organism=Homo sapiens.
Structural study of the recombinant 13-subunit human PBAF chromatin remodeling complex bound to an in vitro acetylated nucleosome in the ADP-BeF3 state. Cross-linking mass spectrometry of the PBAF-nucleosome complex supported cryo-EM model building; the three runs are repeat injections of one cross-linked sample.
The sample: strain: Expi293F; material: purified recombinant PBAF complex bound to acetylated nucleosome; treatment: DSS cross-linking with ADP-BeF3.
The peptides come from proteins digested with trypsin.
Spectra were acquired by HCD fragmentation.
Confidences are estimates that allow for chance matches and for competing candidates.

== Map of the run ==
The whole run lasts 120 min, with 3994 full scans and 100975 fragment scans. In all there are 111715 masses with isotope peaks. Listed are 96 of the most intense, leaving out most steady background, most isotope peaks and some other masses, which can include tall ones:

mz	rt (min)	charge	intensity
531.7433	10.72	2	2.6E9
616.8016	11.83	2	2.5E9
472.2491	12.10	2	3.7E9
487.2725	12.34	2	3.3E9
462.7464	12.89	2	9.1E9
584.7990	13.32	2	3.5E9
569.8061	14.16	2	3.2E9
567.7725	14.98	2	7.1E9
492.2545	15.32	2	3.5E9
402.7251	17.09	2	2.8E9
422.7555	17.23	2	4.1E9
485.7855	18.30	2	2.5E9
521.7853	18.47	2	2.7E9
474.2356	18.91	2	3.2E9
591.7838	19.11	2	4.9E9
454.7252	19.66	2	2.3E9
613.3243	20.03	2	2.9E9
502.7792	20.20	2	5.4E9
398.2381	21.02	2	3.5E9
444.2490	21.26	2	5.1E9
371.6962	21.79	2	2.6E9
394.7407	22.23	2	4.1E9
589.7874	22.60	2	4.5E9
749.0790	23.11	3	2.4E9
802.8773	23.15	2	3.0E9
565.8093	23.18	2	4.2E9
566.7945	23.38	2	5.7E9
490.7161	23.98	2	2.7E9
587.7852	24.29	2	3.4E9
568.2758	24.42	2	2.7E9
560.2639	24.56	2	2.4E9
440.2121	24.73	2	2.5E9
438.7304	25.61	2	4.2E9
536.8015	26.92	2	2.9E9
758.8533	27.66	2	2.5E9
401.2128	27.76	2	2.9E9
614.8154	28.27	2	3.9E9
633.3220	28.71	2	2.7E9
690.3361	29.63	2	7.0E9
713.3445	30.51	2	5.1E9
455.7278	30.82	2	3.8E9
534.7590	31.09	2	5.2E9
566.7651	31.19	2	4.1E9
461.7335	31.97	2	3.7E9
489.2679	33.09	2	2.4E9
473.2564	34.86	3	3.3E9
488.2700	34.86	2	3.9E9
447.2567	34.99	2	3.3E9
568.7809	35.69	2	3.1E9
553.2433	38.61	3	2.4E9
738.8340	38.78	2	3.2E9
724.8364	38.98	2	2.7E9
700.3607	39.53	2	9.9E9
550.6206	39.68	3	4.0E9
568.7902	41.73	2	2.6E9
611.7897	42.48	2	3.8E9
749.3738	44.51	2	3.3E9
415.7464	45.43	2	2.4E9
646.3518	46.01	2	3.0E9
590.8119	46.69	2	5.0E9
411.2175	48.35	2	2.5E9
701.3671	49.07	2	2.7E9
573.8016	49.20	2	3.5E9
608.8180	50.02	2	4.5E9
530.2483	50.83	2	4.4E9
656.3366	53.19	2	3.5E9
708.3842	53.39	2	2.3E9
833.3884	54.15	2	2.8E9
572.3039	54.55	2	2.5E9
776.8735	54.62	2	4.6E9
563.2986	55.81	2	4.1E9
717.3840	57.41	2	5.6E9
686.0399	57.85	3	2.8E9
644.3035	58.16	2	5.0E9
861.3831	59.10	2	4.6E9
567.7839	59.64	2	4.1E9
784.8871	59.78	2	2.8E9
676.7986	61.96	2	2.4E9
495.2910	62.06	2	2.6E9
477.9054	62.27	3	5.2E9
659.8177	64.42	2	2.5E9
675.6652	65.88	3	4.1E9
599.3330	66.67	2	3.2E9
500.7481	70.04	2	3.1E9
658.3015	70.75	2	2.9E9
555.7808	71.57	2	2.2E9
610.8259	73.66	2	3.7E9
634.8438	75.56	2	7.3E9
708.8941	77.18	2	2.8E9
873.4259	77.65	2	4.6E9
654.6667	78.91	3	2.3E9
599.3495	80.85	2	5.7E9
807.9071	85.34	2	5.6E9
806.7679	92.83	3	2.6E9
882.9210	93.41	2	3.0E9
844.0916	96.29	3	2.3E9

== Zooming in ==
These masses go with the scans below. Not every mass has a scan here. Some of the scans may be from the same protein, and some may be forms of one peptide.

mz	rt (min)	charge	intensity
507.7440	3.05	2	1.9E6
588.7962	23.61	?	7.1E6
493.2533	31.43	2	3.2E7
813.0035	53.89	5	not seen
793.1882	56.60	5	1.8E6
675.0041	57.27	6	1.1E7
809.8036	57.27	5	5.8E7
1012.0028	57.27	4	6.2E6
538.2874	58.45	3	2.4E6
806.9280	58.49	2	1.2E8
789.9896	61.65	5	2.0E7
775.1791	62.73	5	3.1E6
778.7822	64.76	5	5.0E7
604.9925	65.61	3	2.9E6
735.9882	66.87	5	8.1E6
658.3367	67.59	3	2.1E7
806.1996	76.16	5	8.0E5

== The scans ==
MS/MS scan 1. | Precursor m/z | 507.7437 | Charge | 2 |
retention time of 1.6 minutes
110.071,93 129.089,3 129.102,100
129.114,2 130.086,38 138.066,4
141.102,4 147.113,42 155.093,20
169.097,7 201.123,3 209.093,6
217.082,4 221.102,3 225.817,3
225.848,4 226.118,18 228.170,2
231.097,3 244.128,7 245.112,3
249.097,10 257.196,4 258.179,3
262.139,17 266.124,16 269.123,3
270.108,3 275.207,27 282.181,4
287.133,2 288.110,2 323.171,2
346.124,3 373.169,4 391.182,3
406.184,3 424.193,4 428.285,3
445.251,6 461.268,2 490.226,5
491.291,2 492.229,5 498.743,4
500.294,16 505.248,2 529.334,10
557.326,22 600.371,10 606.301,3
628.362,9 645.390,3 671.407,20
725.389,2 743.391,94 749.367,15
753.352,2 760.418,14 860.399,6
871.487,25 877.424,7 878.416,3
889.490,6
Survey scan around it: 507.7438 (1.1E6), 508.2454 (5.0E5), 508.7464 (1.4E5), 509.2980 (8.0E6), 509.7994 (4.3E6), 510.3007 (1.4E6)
Top hit: HQGTVTEDK (0.99)
Ion assignments:
110.071  imm H
129.102  y1-H2O
130.086  y1-NH3
147.113  y1
244.128  y2-H2O
245.112  y2-NH3
249.097  b2-NH3
262.139  y2
266.124  b2
269.123  internal QGT-H2O
287.133  internal QGT
346.124  internal TED
373.169  y3-H2O
391.182  y3
406.184  b4-H2O
424.193  b4
492.229  y4
498.743  precursor-H2O++
505.248  b5-H2O
606.301  b6-H2O
749.367  y7
753.352  b7
860.399  y8-NH3
877.424  y8

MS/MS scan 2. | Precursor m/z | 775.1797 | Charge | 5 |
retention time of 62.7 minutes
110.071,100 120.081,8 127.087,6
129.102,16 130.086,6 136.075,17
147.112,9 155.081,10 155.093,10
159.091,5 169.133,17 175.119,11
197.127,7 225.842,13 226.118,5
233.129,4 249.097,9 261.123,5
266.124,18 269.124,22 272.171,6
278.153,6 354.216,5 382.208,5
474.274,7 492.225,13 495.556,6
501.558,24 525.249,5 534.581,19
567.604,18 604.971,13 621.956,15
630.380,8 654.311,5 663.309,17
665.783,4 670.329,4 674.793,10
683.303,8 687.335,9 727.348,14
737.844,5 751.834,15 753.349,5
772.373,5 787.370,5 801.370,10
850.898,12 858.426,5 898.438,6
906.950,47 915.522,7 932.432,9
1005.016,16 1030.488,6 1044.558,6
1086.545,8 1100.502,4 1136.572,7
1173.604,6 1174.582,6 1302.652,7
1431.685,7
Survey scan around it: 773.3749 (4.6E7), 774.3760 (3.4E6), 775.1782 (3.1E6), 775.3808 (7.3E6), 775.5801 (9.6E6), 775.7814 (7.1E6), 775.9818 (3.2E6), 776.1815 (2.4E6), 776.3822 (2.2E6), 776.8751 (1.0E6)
Top hit: HQGTVTEDKN[-17.0265]NASHVVYPVPGNLEEEEWVRPVMK (0.35) / HQGTVTEDKNN[-17.0265]ASHVVYPVPGNLEEEEWVRPVMK (0.35)
The doubt is over which residue is modified.
Ion assignments, assuming the first:
110.071  imm H
127.087  internal PG-CO
129.102  y1-H2O
130.086  y1-NH3
136.075  imm Y
147.112  y1
155.081  internal PG
159.091  imm W
169.133  internal PV-CO
197.127  internal PV
226.118  internal KN[-17.0265]
249.097  b2-NH3
261.123  y2-NH3
266.124  b2
269.124  internal PGN
278.153  y2
382.208  internal PGNL
474.274  y4
501.558  b14+++
534.581  b15+++
567.604  b16+++
604.971  y15+++
621.956  b17+++
630.380  y5
654.311  b18+++
674.793  b13-NH3++
683.303  b13++
687.335  b19+++
751.834  b14++
753.349  b7
801.370  b15++
850.898  b16++
858.426  y14++
898.438  y15-NH3++
906.950  y15++
915.522  y7
932.432  b17++
1005.016  y17++
1030.488  b19++
1044.558  y8
1086.545  y18++
1173.604  y9
1302.652  y10
1431.685  y11

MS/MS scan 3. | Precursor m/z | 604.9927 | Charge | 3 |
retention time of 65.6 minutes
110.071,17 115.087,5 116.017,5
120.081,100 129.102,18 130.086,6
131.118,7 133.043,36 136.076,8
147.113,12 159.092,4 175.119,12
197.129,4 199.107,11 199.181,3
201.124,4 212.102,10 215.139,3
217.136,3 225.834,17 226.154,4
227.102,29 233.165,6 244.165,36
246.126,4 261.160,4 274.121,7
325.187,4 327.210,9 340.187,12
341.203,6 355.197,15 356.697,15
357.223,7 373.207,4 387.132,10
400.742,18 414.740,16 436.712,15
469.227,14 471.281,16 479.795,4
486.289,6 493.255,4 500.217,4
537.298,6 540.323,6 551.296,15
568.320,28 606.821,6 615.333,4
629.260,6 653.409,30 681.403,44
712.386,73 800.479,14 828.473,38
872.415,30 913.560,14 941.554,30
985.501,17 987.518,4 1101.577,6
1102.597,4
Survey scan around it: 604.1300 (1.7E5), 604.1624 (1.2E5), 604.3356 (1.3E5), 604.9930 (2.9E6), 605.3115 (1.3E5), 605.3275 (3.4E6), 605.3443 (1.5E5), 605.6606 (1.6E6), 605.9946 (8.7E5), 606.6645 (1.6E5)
Top hit: LSRPNIFLC[+57.0215]PEIEPK (0.99)
Ion assignments:
120.081  imm F
129.102  y1-H2O
130.086  y1-NH3
133.043  imm C(cam)
147.113  y1
199.107  internal PE-CO
201.124  b2
212.102  internal PN
226.154  y2-H2O
227.102  internal PE
233.165  internal IF-CO
244.165  y2
246.126  internal LC[+57.0215]-CO
261.160  internal IF
274.121  internal LC[+57.0215]
325.187  internal PNI
340.187  internal PEI
341.203  b6++
355.197  y3-H2O
356.697  y6++
357.223  b3
373.207  y3
387.132  internal C[+57.0215]PE
414.740  b7++
436.712  y7++
469.227  internal PEIE
471.281  b8++
486.289  y4
493.255  y8++
500.217  internal LC[+57.0215]PE
540.323  a5
551.296  b9++
568.320  b5
615.333  y5
653.409  a6
681.403  b6
712.386  y6
800.479  a7
828.473  b7
872.415  y7
913.560  a8
941.554  b8
985.501  y8
1101.577  b9

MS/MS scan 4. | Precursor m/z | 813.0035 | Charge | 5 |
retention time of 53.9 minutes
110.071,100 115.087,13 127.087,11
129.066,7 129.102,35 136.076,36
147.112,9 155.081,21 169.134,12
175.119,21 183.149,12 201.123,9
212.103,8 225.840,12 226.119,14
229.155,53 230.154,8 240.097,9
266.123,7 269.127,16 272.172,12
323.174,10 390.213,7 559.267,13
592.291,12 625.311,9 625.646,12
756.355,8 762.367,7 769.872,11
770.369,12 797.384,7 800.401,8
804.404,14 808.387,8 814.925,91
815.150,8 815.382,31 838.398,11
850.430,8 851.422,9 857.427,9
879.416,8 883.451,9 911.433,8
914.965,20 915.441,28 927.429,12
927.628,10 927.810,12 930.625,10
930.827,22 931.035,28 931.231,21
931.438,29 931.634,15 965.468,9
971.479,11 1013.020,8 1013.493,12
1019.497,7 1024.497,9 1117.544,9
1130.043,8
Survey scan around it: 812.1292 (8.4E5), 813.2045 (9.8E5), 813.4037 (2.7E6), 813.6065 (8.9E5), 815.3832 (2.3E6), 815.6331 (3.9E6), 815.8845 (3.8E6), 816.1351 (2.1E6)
Top hit: RHQGTVTEDKNNASHVVYPVPGNLEEEEWVRPVM[+15.9949]K (0.35) / HQGTVTEDKNNASHVVYPVPGNLEEEEWVRPVM[+15.9949]KR (0.25)
Another sequence also explains some of the peaks.
Ion assignments, assuming the first:
110.071  imm H
129.102  y1-H2O
136.076  imm Y
147.112  y1
269.127  internal PGN
559.267  b15+++
592.291  b16+++
625.311  b17+++
625.646  b17+++ M+1
769.872  b14++
770.369  b14++ M+1
838.398  b15++
857.427  y14-H2O++
879.416  b16-NH3++
914.965  y15++
1013.020  y17++
1024.497  b9

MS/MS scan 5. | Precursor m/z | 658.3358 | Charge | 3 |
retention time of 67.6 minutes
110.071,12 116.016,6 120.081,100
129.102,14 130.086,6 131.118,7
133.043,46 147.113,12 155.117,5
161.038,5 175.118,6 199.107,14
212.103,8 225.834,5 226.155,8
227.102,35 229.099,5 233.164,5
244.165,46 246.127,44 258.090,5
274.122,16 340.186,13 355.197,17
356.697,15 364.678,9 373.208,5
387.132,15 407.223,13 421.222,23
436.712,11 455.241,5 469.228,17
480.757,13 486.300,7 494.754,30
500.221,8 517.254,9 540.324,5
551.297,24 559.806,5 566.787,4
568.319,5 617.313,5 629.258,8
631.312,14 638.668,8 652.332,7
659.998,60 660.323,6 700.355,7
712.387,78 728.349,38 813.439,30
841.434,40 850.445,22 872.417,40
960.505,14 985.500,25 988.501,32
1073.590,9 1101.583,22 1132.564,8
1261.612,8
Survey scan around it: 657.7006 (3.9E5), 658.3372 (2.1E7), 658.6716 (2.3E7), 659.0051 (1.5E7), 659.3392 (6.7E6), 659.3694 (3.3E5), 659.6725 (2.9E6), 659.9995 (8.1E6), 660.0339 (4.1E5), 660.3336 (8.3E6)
Against scan 3, this peptide measures about 160.03 Da heavier. Shared peaks include scan 3's y1, y2, y3, y6, y6++, y7, y7++ and y8. Shifted by that mass, divided by the ion's charge: that scan's b3 to 517.254 (b4 here), b5 to 728.349 (b6 here), b6 to 841.434 (b7 here), b6++ to 421.222 (b7++ here), b7 to 988.501 (b8 here).
Top hit: C[+57.0215]LSRPNIFLC[+57.0215]PEIEPK (0.99)
Ion assignments:
120.081  imm F
129.102  y1-H2O
130.086  y1-NH3
133.043  a1
147.113  y1
199.107  internal PE-CO
212.103  internal PN
226.155  y2-H2O
227.102  internal PE
244.165  y2
246.127  a2
258.090  internal C[+57.0215]P
274.122  b2
340.186  internal PEI
355.197  y3-H2O
356.697  y6++
364.678  b6++
373.208  y3
387.132  internal C[+57.0215]PE
421.222  b7++
436.712  y7++
469.228  internal PEIE
494.754  b8++
517.254  b4
551.297  b9++
566.787  y9++
631.312  b10++
652.332  precursor-H2O+++
700.355  a6
712.387  y6
728.349  b6
813.439  a7
841.434  b7
850.445  y14++
872.417  y7
960.505  a8
985.500  y8
988.501  b8
1073.590  a9
1101.583  b9
1132.564  y9
1261.612  b10

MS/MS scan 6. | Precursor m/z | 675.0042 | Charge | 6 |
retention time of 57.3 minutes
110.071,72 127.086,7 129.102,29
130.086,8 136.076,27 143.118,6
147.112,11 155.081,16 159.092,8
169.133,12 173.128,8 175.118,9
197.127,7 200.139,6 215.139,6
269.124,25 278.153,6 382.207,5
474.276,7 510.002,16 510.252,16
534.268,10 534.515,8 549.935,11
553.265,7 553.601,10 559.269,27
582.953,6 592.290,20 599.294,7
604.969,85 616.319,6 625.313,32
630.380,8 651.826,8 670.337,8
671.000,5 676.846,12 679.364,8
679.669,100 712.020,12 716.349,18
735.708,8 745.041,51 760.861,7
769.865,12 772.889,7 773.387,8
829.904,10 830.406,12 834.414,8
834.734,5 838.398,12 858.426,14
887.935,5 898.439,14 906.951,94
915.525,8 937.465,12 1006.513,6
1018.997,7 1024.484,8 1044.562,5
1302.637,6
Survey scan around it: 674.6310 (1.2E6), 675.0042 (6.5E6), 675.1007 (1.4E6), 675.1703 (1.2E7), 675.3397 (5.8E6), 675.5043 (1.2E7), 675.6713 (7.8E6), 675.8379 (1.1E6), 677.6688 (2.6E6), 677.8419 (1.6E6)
Top hit: RHQGTVTEDKNNASHVVYPVPGNLEEEEWVRPVMK (0.99)
Ion assignments:
110.071  imm H
127.086  internal PG-CO
129.102  y1-H2O
130.086  y1-NH3
136.076  imm Y
147.112  y1
155.081  internal PG
159.092  imm W
169.133  internal PV-CO
197.127  internal PV
269.124  internal PGN
278.153  y2
382.207  internal PGNL
474.276  y4
559.269  b15+++
592.290  b16+++
604.969  y15+++
625.313  b17+++
630.380  y5
651.826  y10++
670.337  y17+++
679.364  b6
679.669  b18+++
712.020  b19+++
716.349  y11++
745.041  b20+++
760.861  b14-H2O++
769.865  b14++
772.889  y12++
773.387  y12++ M+1
829.904  y13++
830.406  y13++ M+1
834.414  b23+++
838.398  b15++
858.426  y14++
887.935  b16++
898.439  y15-NH3++
906.951  y15++
915.525  y7
937.465  b17++
1018.997  b18++
1024.484  b9
1044.562  y8
1302.637  y10

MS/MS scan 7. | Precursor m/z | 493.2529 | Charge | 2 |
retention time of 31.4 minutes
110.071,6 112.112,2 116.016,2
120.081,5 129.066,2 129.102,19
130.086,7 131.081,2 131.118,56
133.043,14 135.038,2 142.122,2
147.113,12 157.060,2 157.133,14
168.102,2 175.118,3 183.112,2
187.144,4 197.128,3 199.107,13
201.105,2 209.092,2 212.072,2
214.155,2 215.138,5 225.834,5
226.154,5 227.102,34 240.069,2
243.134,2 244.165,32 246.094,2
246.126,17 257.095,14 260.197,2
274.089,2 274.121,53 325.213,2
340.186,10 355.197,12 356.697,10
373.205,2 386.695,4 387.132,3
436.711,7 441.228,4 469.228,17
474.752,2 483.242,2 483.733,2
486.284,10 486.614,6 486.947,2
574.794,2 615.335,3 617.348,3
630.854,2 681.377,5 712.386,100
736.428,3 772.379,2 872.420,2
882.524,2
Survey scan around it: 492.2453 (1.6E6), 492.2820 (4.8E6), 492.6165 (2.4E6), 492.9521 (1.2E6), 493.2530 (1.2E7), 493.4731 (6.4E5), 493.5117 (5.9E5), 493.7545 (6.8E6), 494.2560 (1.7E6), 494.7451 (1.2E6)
Compared with scan 3, the neutral mass is about 827.47 Da lighter. Shared peaks include that scan's y1, y2, y3, y5, y6, y6++, y7 and y7++.
Top hit: LC[+57.0215]PEIEPK (0.99)
Ion assignments:
129.102  y1-H2O
130.086  y1-NH3
133.043  imm C(cam)
147.113  y1
199.107  internal PE-CO
209.092  internal PE-H2O
215.138  internal EI-CO
226.154  y2-H2O
227.102  internal PE
243.134  internal EI
244.165  y2
246.126  a2
274.121  b2
340.186  internal PEI
355.197  y3-H2O
356.697  y6++
373.205  y3
387.132  internal C[+57.0215]PE
436.711  y7++
469.228  internal PEIE
615.335  y5
712.386  y6
872.420  y7

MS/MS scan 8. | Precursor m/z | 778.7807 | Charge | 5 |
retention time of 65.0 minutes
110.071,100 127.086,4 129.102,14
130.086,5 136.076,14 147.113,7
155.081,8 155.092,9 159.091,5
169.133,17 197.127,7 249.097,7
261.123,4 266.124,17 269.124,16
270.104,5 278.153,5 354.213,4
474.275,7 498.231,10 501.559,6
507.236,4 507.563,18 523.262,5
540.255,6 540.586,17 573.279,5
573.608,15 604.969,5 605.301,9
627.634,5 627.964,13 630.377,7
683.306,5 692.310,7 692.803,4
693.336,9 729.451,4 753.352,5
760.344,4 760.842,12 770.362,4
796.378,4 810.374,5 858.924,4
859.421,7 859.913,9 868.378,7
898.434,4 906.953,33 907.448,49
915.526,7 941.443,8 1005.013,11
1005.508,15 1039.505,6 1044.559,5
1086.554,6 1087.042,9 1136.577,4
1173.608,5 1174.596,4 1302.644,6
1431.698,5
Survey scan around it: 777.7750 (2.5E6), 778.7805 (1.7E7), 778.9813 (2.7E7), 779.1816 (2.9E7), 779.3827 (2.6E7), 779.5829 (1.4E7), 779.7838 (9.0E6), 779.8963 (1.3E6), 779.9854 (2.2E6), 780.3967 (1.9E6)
Compared with scan 6, this peptide measures about 155.11 Da lighter. Recurring here: scan 6's y2, y4, y5, y7, y8, y10, y15++ and y15+++. Moved by the same mass, divided by the ion's charge: that scan's b14++ to 692.310 (b13++ here), b15++ to 760.842 (b14++ here), b15+++ to 507.563 (b14+++ here), b16++ to 810.374 (b15++ here), b16+++ to 540.586 (b15+++ here).
Top hit: HQGTVTEDKN[+0.9840]NASHVVYPVPGNLEEEEWVRPVMK (0.50) / HQGTVTEDKNN[+0.9840]ASHVVYPVPGNLEEEEWVRPVMK (0.45)
The doubt is over which residue is modified.
Ion assignments, assuming the first:
110.071  imm H
127.086  internal PG-CO
129.102  y1-H2O
130.086  y1-NH3
136.076  imm Y
147.113  y1
155.081  internal PG
159.091  imm W
169.133  internal PV-CO
197.127  internal PV
249.097  b2-NH3
261.123  y2-NH3
266.124  b2
269.124  internal PGN
278.153  y2
474.275  y4
507.563  b14+++
523.262  b5
540.586  b15+++
573.608  b16+++
604.969  y15+++
605.301  y15+++ M+1
627.964  b17+++
630.377  y5
683.306  b13-H2O++
692.310  b13++
693.336  b19+++
729.451  y6
753.352  b7
760.842  b14++
810.374  b15++
859.913  b16++
868.378  b8
898.434  y15-NH3++
906.953  y15++
907.448  y15++ M+1
915.526  y7
941.443  b17++
1005.013  y17++
1005.508  y17++ M+1
1039.505  b19++
1044.559  y8
1086.554  y18++
1173.608  y9
1302.644  y10
1431.698  y11

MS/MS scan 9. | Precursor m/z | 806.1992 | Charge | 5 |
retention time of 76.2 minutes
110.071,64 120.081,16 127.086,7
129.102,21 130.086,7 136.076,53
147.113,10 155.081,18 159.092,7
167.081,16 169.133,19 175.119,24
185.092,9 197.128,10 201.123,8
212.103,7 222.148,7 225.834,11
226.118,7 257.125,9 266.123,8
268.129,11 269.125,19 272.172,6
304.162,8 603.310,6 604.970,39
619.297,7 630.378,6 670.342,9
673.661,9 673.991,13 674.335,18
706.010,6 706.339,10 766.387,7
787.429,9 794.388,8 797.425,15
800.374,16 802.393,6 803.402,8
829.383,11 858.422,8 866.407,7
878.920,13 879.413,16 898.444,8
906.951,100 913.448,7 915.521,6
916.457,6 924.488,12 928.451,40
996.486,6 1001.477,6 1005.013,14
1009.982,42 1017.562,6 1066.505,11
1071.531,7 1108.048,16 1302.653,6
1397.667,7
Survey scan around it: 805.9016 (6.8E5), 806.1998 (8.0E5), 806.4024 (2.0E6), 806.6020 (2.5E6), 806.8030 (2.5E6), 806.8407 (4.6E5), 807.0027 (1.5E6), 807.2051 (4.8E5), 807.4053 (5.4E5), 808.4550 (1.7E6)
Top hit: RHQGTVTED[-18.0106]KNNASHVVYPVPGNLEEEEWVRPVMK (0.10) / RHQGT[-18.0106]VTEDKNNASHVVYPVPGNLEEEEWVRPVMK (0.10) / RHQGTVT[-18.0106]EDKNNASHVVYPVPGNLEEEEWVRPVMK (0.10) / RHQGTVTEDKNNAS[-18.0106]HVVYPVPGNLEEEEWVRPVMK (0.05)
The doubt is over which residue is modified.
Ion assignments, assuming the first:
110.071  imm H
127.086  internal PG-CO
129.102  y1-H2O
130.086  y1-NH3
136.076  imm Y
147.113  y1
155.081  internal PG
159.092  imm W
169.133  internal PV-CO
197.128  internal PV
201.123  internal TV
226.118  internal D[-18.0106]K
266.123  internal HQ
269.125  internal PGN
604.970  y15+++
630.378  y5
670.342  y17+++
673.661  b18+++
673.991  b18+++ M+1
706.010  b19+++
706.339  b19+++ M+1
829.383  b15++
858.422  y14++
878.920  b16++
898.444  y15-NH3++
906.951  y15++
915.521  y7
928.451  b17++
996.486  y17-NH3++
1001.477  b18-NH3++
1005.013  y17++
1009.982  b18++
1108.048  b20++
1302.653  y10

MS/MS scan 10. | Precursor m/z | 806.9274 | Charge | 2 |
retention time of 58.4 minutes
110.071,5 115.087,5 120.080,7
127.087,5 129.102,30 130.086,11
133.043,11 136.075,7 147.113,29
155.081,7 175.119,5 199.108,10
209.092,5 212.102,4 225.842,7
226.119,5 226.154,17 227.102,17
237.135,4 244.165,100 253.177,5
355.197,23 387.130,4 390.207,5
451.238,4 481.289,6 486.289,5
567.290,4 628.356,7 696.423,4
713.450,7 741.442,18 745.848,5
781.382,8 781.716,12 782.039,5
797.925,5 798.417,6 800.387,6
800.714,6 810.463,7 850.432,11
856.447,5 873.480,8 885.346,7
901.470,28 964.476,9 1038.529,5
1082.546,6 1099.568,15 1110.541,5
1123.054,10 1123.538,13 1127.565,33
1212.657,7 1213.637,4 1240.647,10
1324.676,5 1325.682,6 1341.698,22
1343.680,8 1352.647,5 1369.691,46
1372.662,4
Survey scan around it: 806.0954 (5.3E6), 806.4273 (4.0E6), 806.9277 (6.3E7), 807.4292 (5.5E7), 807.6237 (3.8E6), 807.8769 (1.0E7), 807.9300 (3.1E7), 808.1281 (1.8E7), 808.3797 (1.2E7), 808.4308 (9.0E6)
Against scan 3, this peptide measures about 200.12 Da lighter. The peaks in common include that scan's y1, y2 and y4. Shifted by that mass, divided by the ion's charge: scan 3's b6 to 481.289 (b4 here), b7 to 628.356 (b5 here), b8 to 741.442 (b6 here), b9 to 901.470 (b7 here), b9++ to 451.238 (b7++ here).
Top hit: RPNIFLC[+57.0215]PEIEPK (0.99)
Ion assignments:
120.080  imm F
129.102  y1-H2O
130.086  y1-NH3
133.043  imm C(cam)
147.113  y1
199.108  internal PE-CO
209.092  internal PE-H2O
212.102  internal PN
226.154  y2-H2O
227.102  internal PE
237.135  b2-NH3
244.165  y2
355.197  y3-H2O
387.130  internal C[+57.0215]PE
451.238  b7++
481.289  b4
486.289  y4
628.356  b5
741.442  b6
797.925  precursor-H2O++
798.417  precursor-NH3++
873.480  a7
901.470  b7
1099.568  a9
1110.541  b9-NH3
1127.565  b9
1212.657  a10
1240.647  b10
1341.698  a11
1369.691  b11

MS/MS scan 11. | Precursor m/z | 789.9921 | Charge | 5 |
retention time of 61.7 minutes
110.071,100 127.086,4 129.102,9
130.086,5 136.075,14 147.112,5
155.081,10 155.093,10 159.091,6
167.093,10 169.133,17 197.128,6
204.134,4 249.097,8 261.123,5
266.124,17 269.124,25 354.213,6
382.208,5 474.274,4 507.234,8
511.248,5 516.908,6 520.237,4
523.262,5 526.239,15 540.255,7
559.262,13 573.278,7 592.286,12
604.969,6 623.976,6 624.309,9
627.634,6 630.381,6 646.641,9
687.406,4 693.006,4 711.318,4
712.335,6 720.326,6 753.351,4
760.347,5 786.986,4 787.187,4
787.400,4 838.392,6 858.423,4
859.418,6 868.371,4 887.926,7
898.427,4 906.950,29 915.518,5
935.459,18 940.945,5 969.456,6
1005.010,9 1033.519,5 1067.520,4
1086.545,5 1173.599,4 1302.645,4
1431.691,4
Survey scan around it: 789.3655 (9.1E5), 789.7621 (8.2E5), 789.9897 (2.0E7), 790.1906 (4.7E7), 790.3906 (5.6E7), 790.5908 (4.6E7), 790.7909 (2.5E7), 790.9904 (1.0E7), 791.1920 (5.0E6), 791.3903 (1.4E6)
Top hit: HQGTVTEDK[+57.0215]NNASHVVYPVPGNLEEEEWVRPVMK (0.30)
Ion assignments:
110.071  imm H
127.086  internal PG-CO
129.102  y1-H2O
130.086  y1-NH3
136.075  imm Y
147.112  y1
155.081  internal PG
159.091  imm W
169.133  internal PV-CO
197.128  internal PV
249.097  b2-NH3
261.123  y2-NH3
266.124  b2
269.124  internal PGN
382.208  internal PGNL
474.274  y4
511.248  internal PGNLE
523.262  b5
526.239  b14+++
559.262  b15+++
592.286  b16+++
604.969  y15+++
624.309  b6
630.381  y5
646.641  b17+++
711.318  b13-H2O++
720.326  b13++
753.351  b7
838.392  b15++
858.423  y14++
868.371  b8
887.926  b16++
906.950  y15++
915.518  y7
969.456  b17++
1005.010  y17++
1067.520  b19++
1086.545  y18++
1173.599  y9
1302.645  y10
1431.691  y11

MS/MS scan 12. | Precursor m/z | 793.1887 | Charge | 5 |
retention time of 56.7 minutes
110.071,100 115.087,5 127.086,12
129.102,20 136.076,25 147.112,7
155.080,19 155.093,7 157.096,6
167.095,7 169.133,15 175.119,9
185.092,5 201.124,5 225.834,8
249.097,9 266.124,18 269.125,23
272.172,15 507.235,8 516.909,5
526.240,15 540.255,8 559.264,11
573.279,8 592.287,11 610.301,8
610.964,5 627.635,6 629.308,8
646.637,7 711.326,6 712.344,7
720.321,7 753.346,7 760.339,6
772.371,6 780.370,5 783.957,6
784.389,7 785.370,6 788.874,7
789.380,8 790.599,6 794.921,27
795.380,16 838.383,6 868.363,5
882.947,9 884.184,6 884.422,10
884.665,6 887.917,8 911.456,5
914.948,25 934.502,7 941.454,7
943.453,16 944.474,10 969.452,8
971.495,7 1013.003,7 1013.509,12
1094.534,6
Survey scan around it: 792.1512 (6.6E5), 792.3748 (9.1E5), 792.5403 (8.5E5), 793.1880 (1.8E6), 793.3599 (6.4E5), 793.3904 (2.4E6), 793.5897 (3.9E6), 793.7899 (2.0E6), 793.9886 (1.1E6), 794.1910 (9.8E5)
Top hit: HQGTVTEDK[+57.0215]NNASHVVYPVPGNLEEEEWVRPVM[+15.9949]K (0.25) / HQGTVTEDKNNASH[+57.0215]VVYPVPGNLEEEEWVRPVM[+15.9949]K (0.05)
The doubt is over which residue is modified.
Ion assignments, assuming the first:
110.071  imm H
127.086  internal PG-CO
129.102  y1-H2O
136.076  imm Y
147.112  y1
155.080  internal PG
201.124  internal TV
249.097  b2-NH3
266.124  b2
269.125  internal PGN
526.240  b14+++
559.264  b15+++
592.287  b16+++
610.301  y15+++
646.637  b17+++
711.326  b13-H2O++
720.321  b13++
753.346  b7
772.371  y12-NH3++
788.874  b14++
789.380  b14++ M+1
838.383  b15++
868.363  b8
882.947  y15-CH4SO++
887.917  b16++
914.948  y15++
969.452  b17++
1013.003  y17++
1013.509  y17++ M+1
1094.534  y18++

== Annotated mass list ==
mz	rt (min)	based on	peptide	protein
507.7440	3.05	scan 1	HQGTVTEDK	SMARCC2
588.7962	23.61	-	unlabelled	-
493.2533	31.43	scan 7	LC[+57.0215]PEIEPK	SMARCC2
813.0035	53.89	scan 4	RHQGTVTEDKNNASHVVYPVPGNLEEEEWVRPVM[+15.9949]K (only a guess)	SMARCC2, if the peptide is right
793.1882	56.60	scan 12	HQGTVTEDK[+57.0215]NNASHVVYPVPGNLEEEEWVRPVM[+15.9949]K (only a guess)	SMARCC2, if the peptide is right
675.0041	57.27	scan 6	RHQGTVTEDKNNASHVVYPVPGNLEEEEWVRPVMK	SMARCC2
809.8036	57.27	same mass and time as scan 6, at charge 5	RHQGTVTEDKNNASHVVYPVPGNLEEEEWVRPVMK	SMARCC2
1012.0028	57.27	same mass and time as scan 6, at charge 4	RHQGTVTEDKNNASHVVYPVPGNLEEEEWVRPVMK	SMARCC2
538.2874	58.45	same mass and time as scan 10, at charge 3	RPNIFLC[+57.0215]PEIEPK	SMARCC2
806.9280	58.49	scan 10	RPNIFLC[+57.0215]PEIEPK	SMARCC2
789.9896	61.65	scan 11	HQGTVTEDK[+57.0215]NNASHVVYPVPGNLEEEEWVRPVMK (only a guess)	SMARCC2, if the peptide is right
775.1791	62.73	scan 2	HQGTVTEDKN[-17.0265]NASHVVYPVPGNLEEEEWVRPVMK (only a guess)	SMARCC2, if the peptide is right
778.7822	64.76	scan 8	HQGTVTEDKN[+0.9840]NASHVVYPVPGNLEEEEWVRPVMK (site uncertain)	SMARCC2
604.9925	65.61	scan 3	LSRPNIFLC[+57.0215]PEIEPK	SMARCC2
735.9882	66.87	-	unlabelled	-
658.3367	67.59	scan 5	C[+57.0215]LSRPNIFLC[+57.0215]PEIEPK	SMARCC2
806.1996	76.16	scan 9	RHQGTVTED[-18.0106]KNNASHVVYPVPGNLEEEEWVRPVMK (only a guess)	SMARCC2, if the peptide is right

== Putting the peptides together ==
- Scans 1, 3, 5, 6, 7, 8 and 10: 7 peptides of SWI/SNF complex subunit SMARCC2 (SMARCC2, Q8TAQ2). These scans cover residues 136-151 and 162-196 of its 1214 residues. Scans 2, 4, 9, 11 and 12 may belong here too.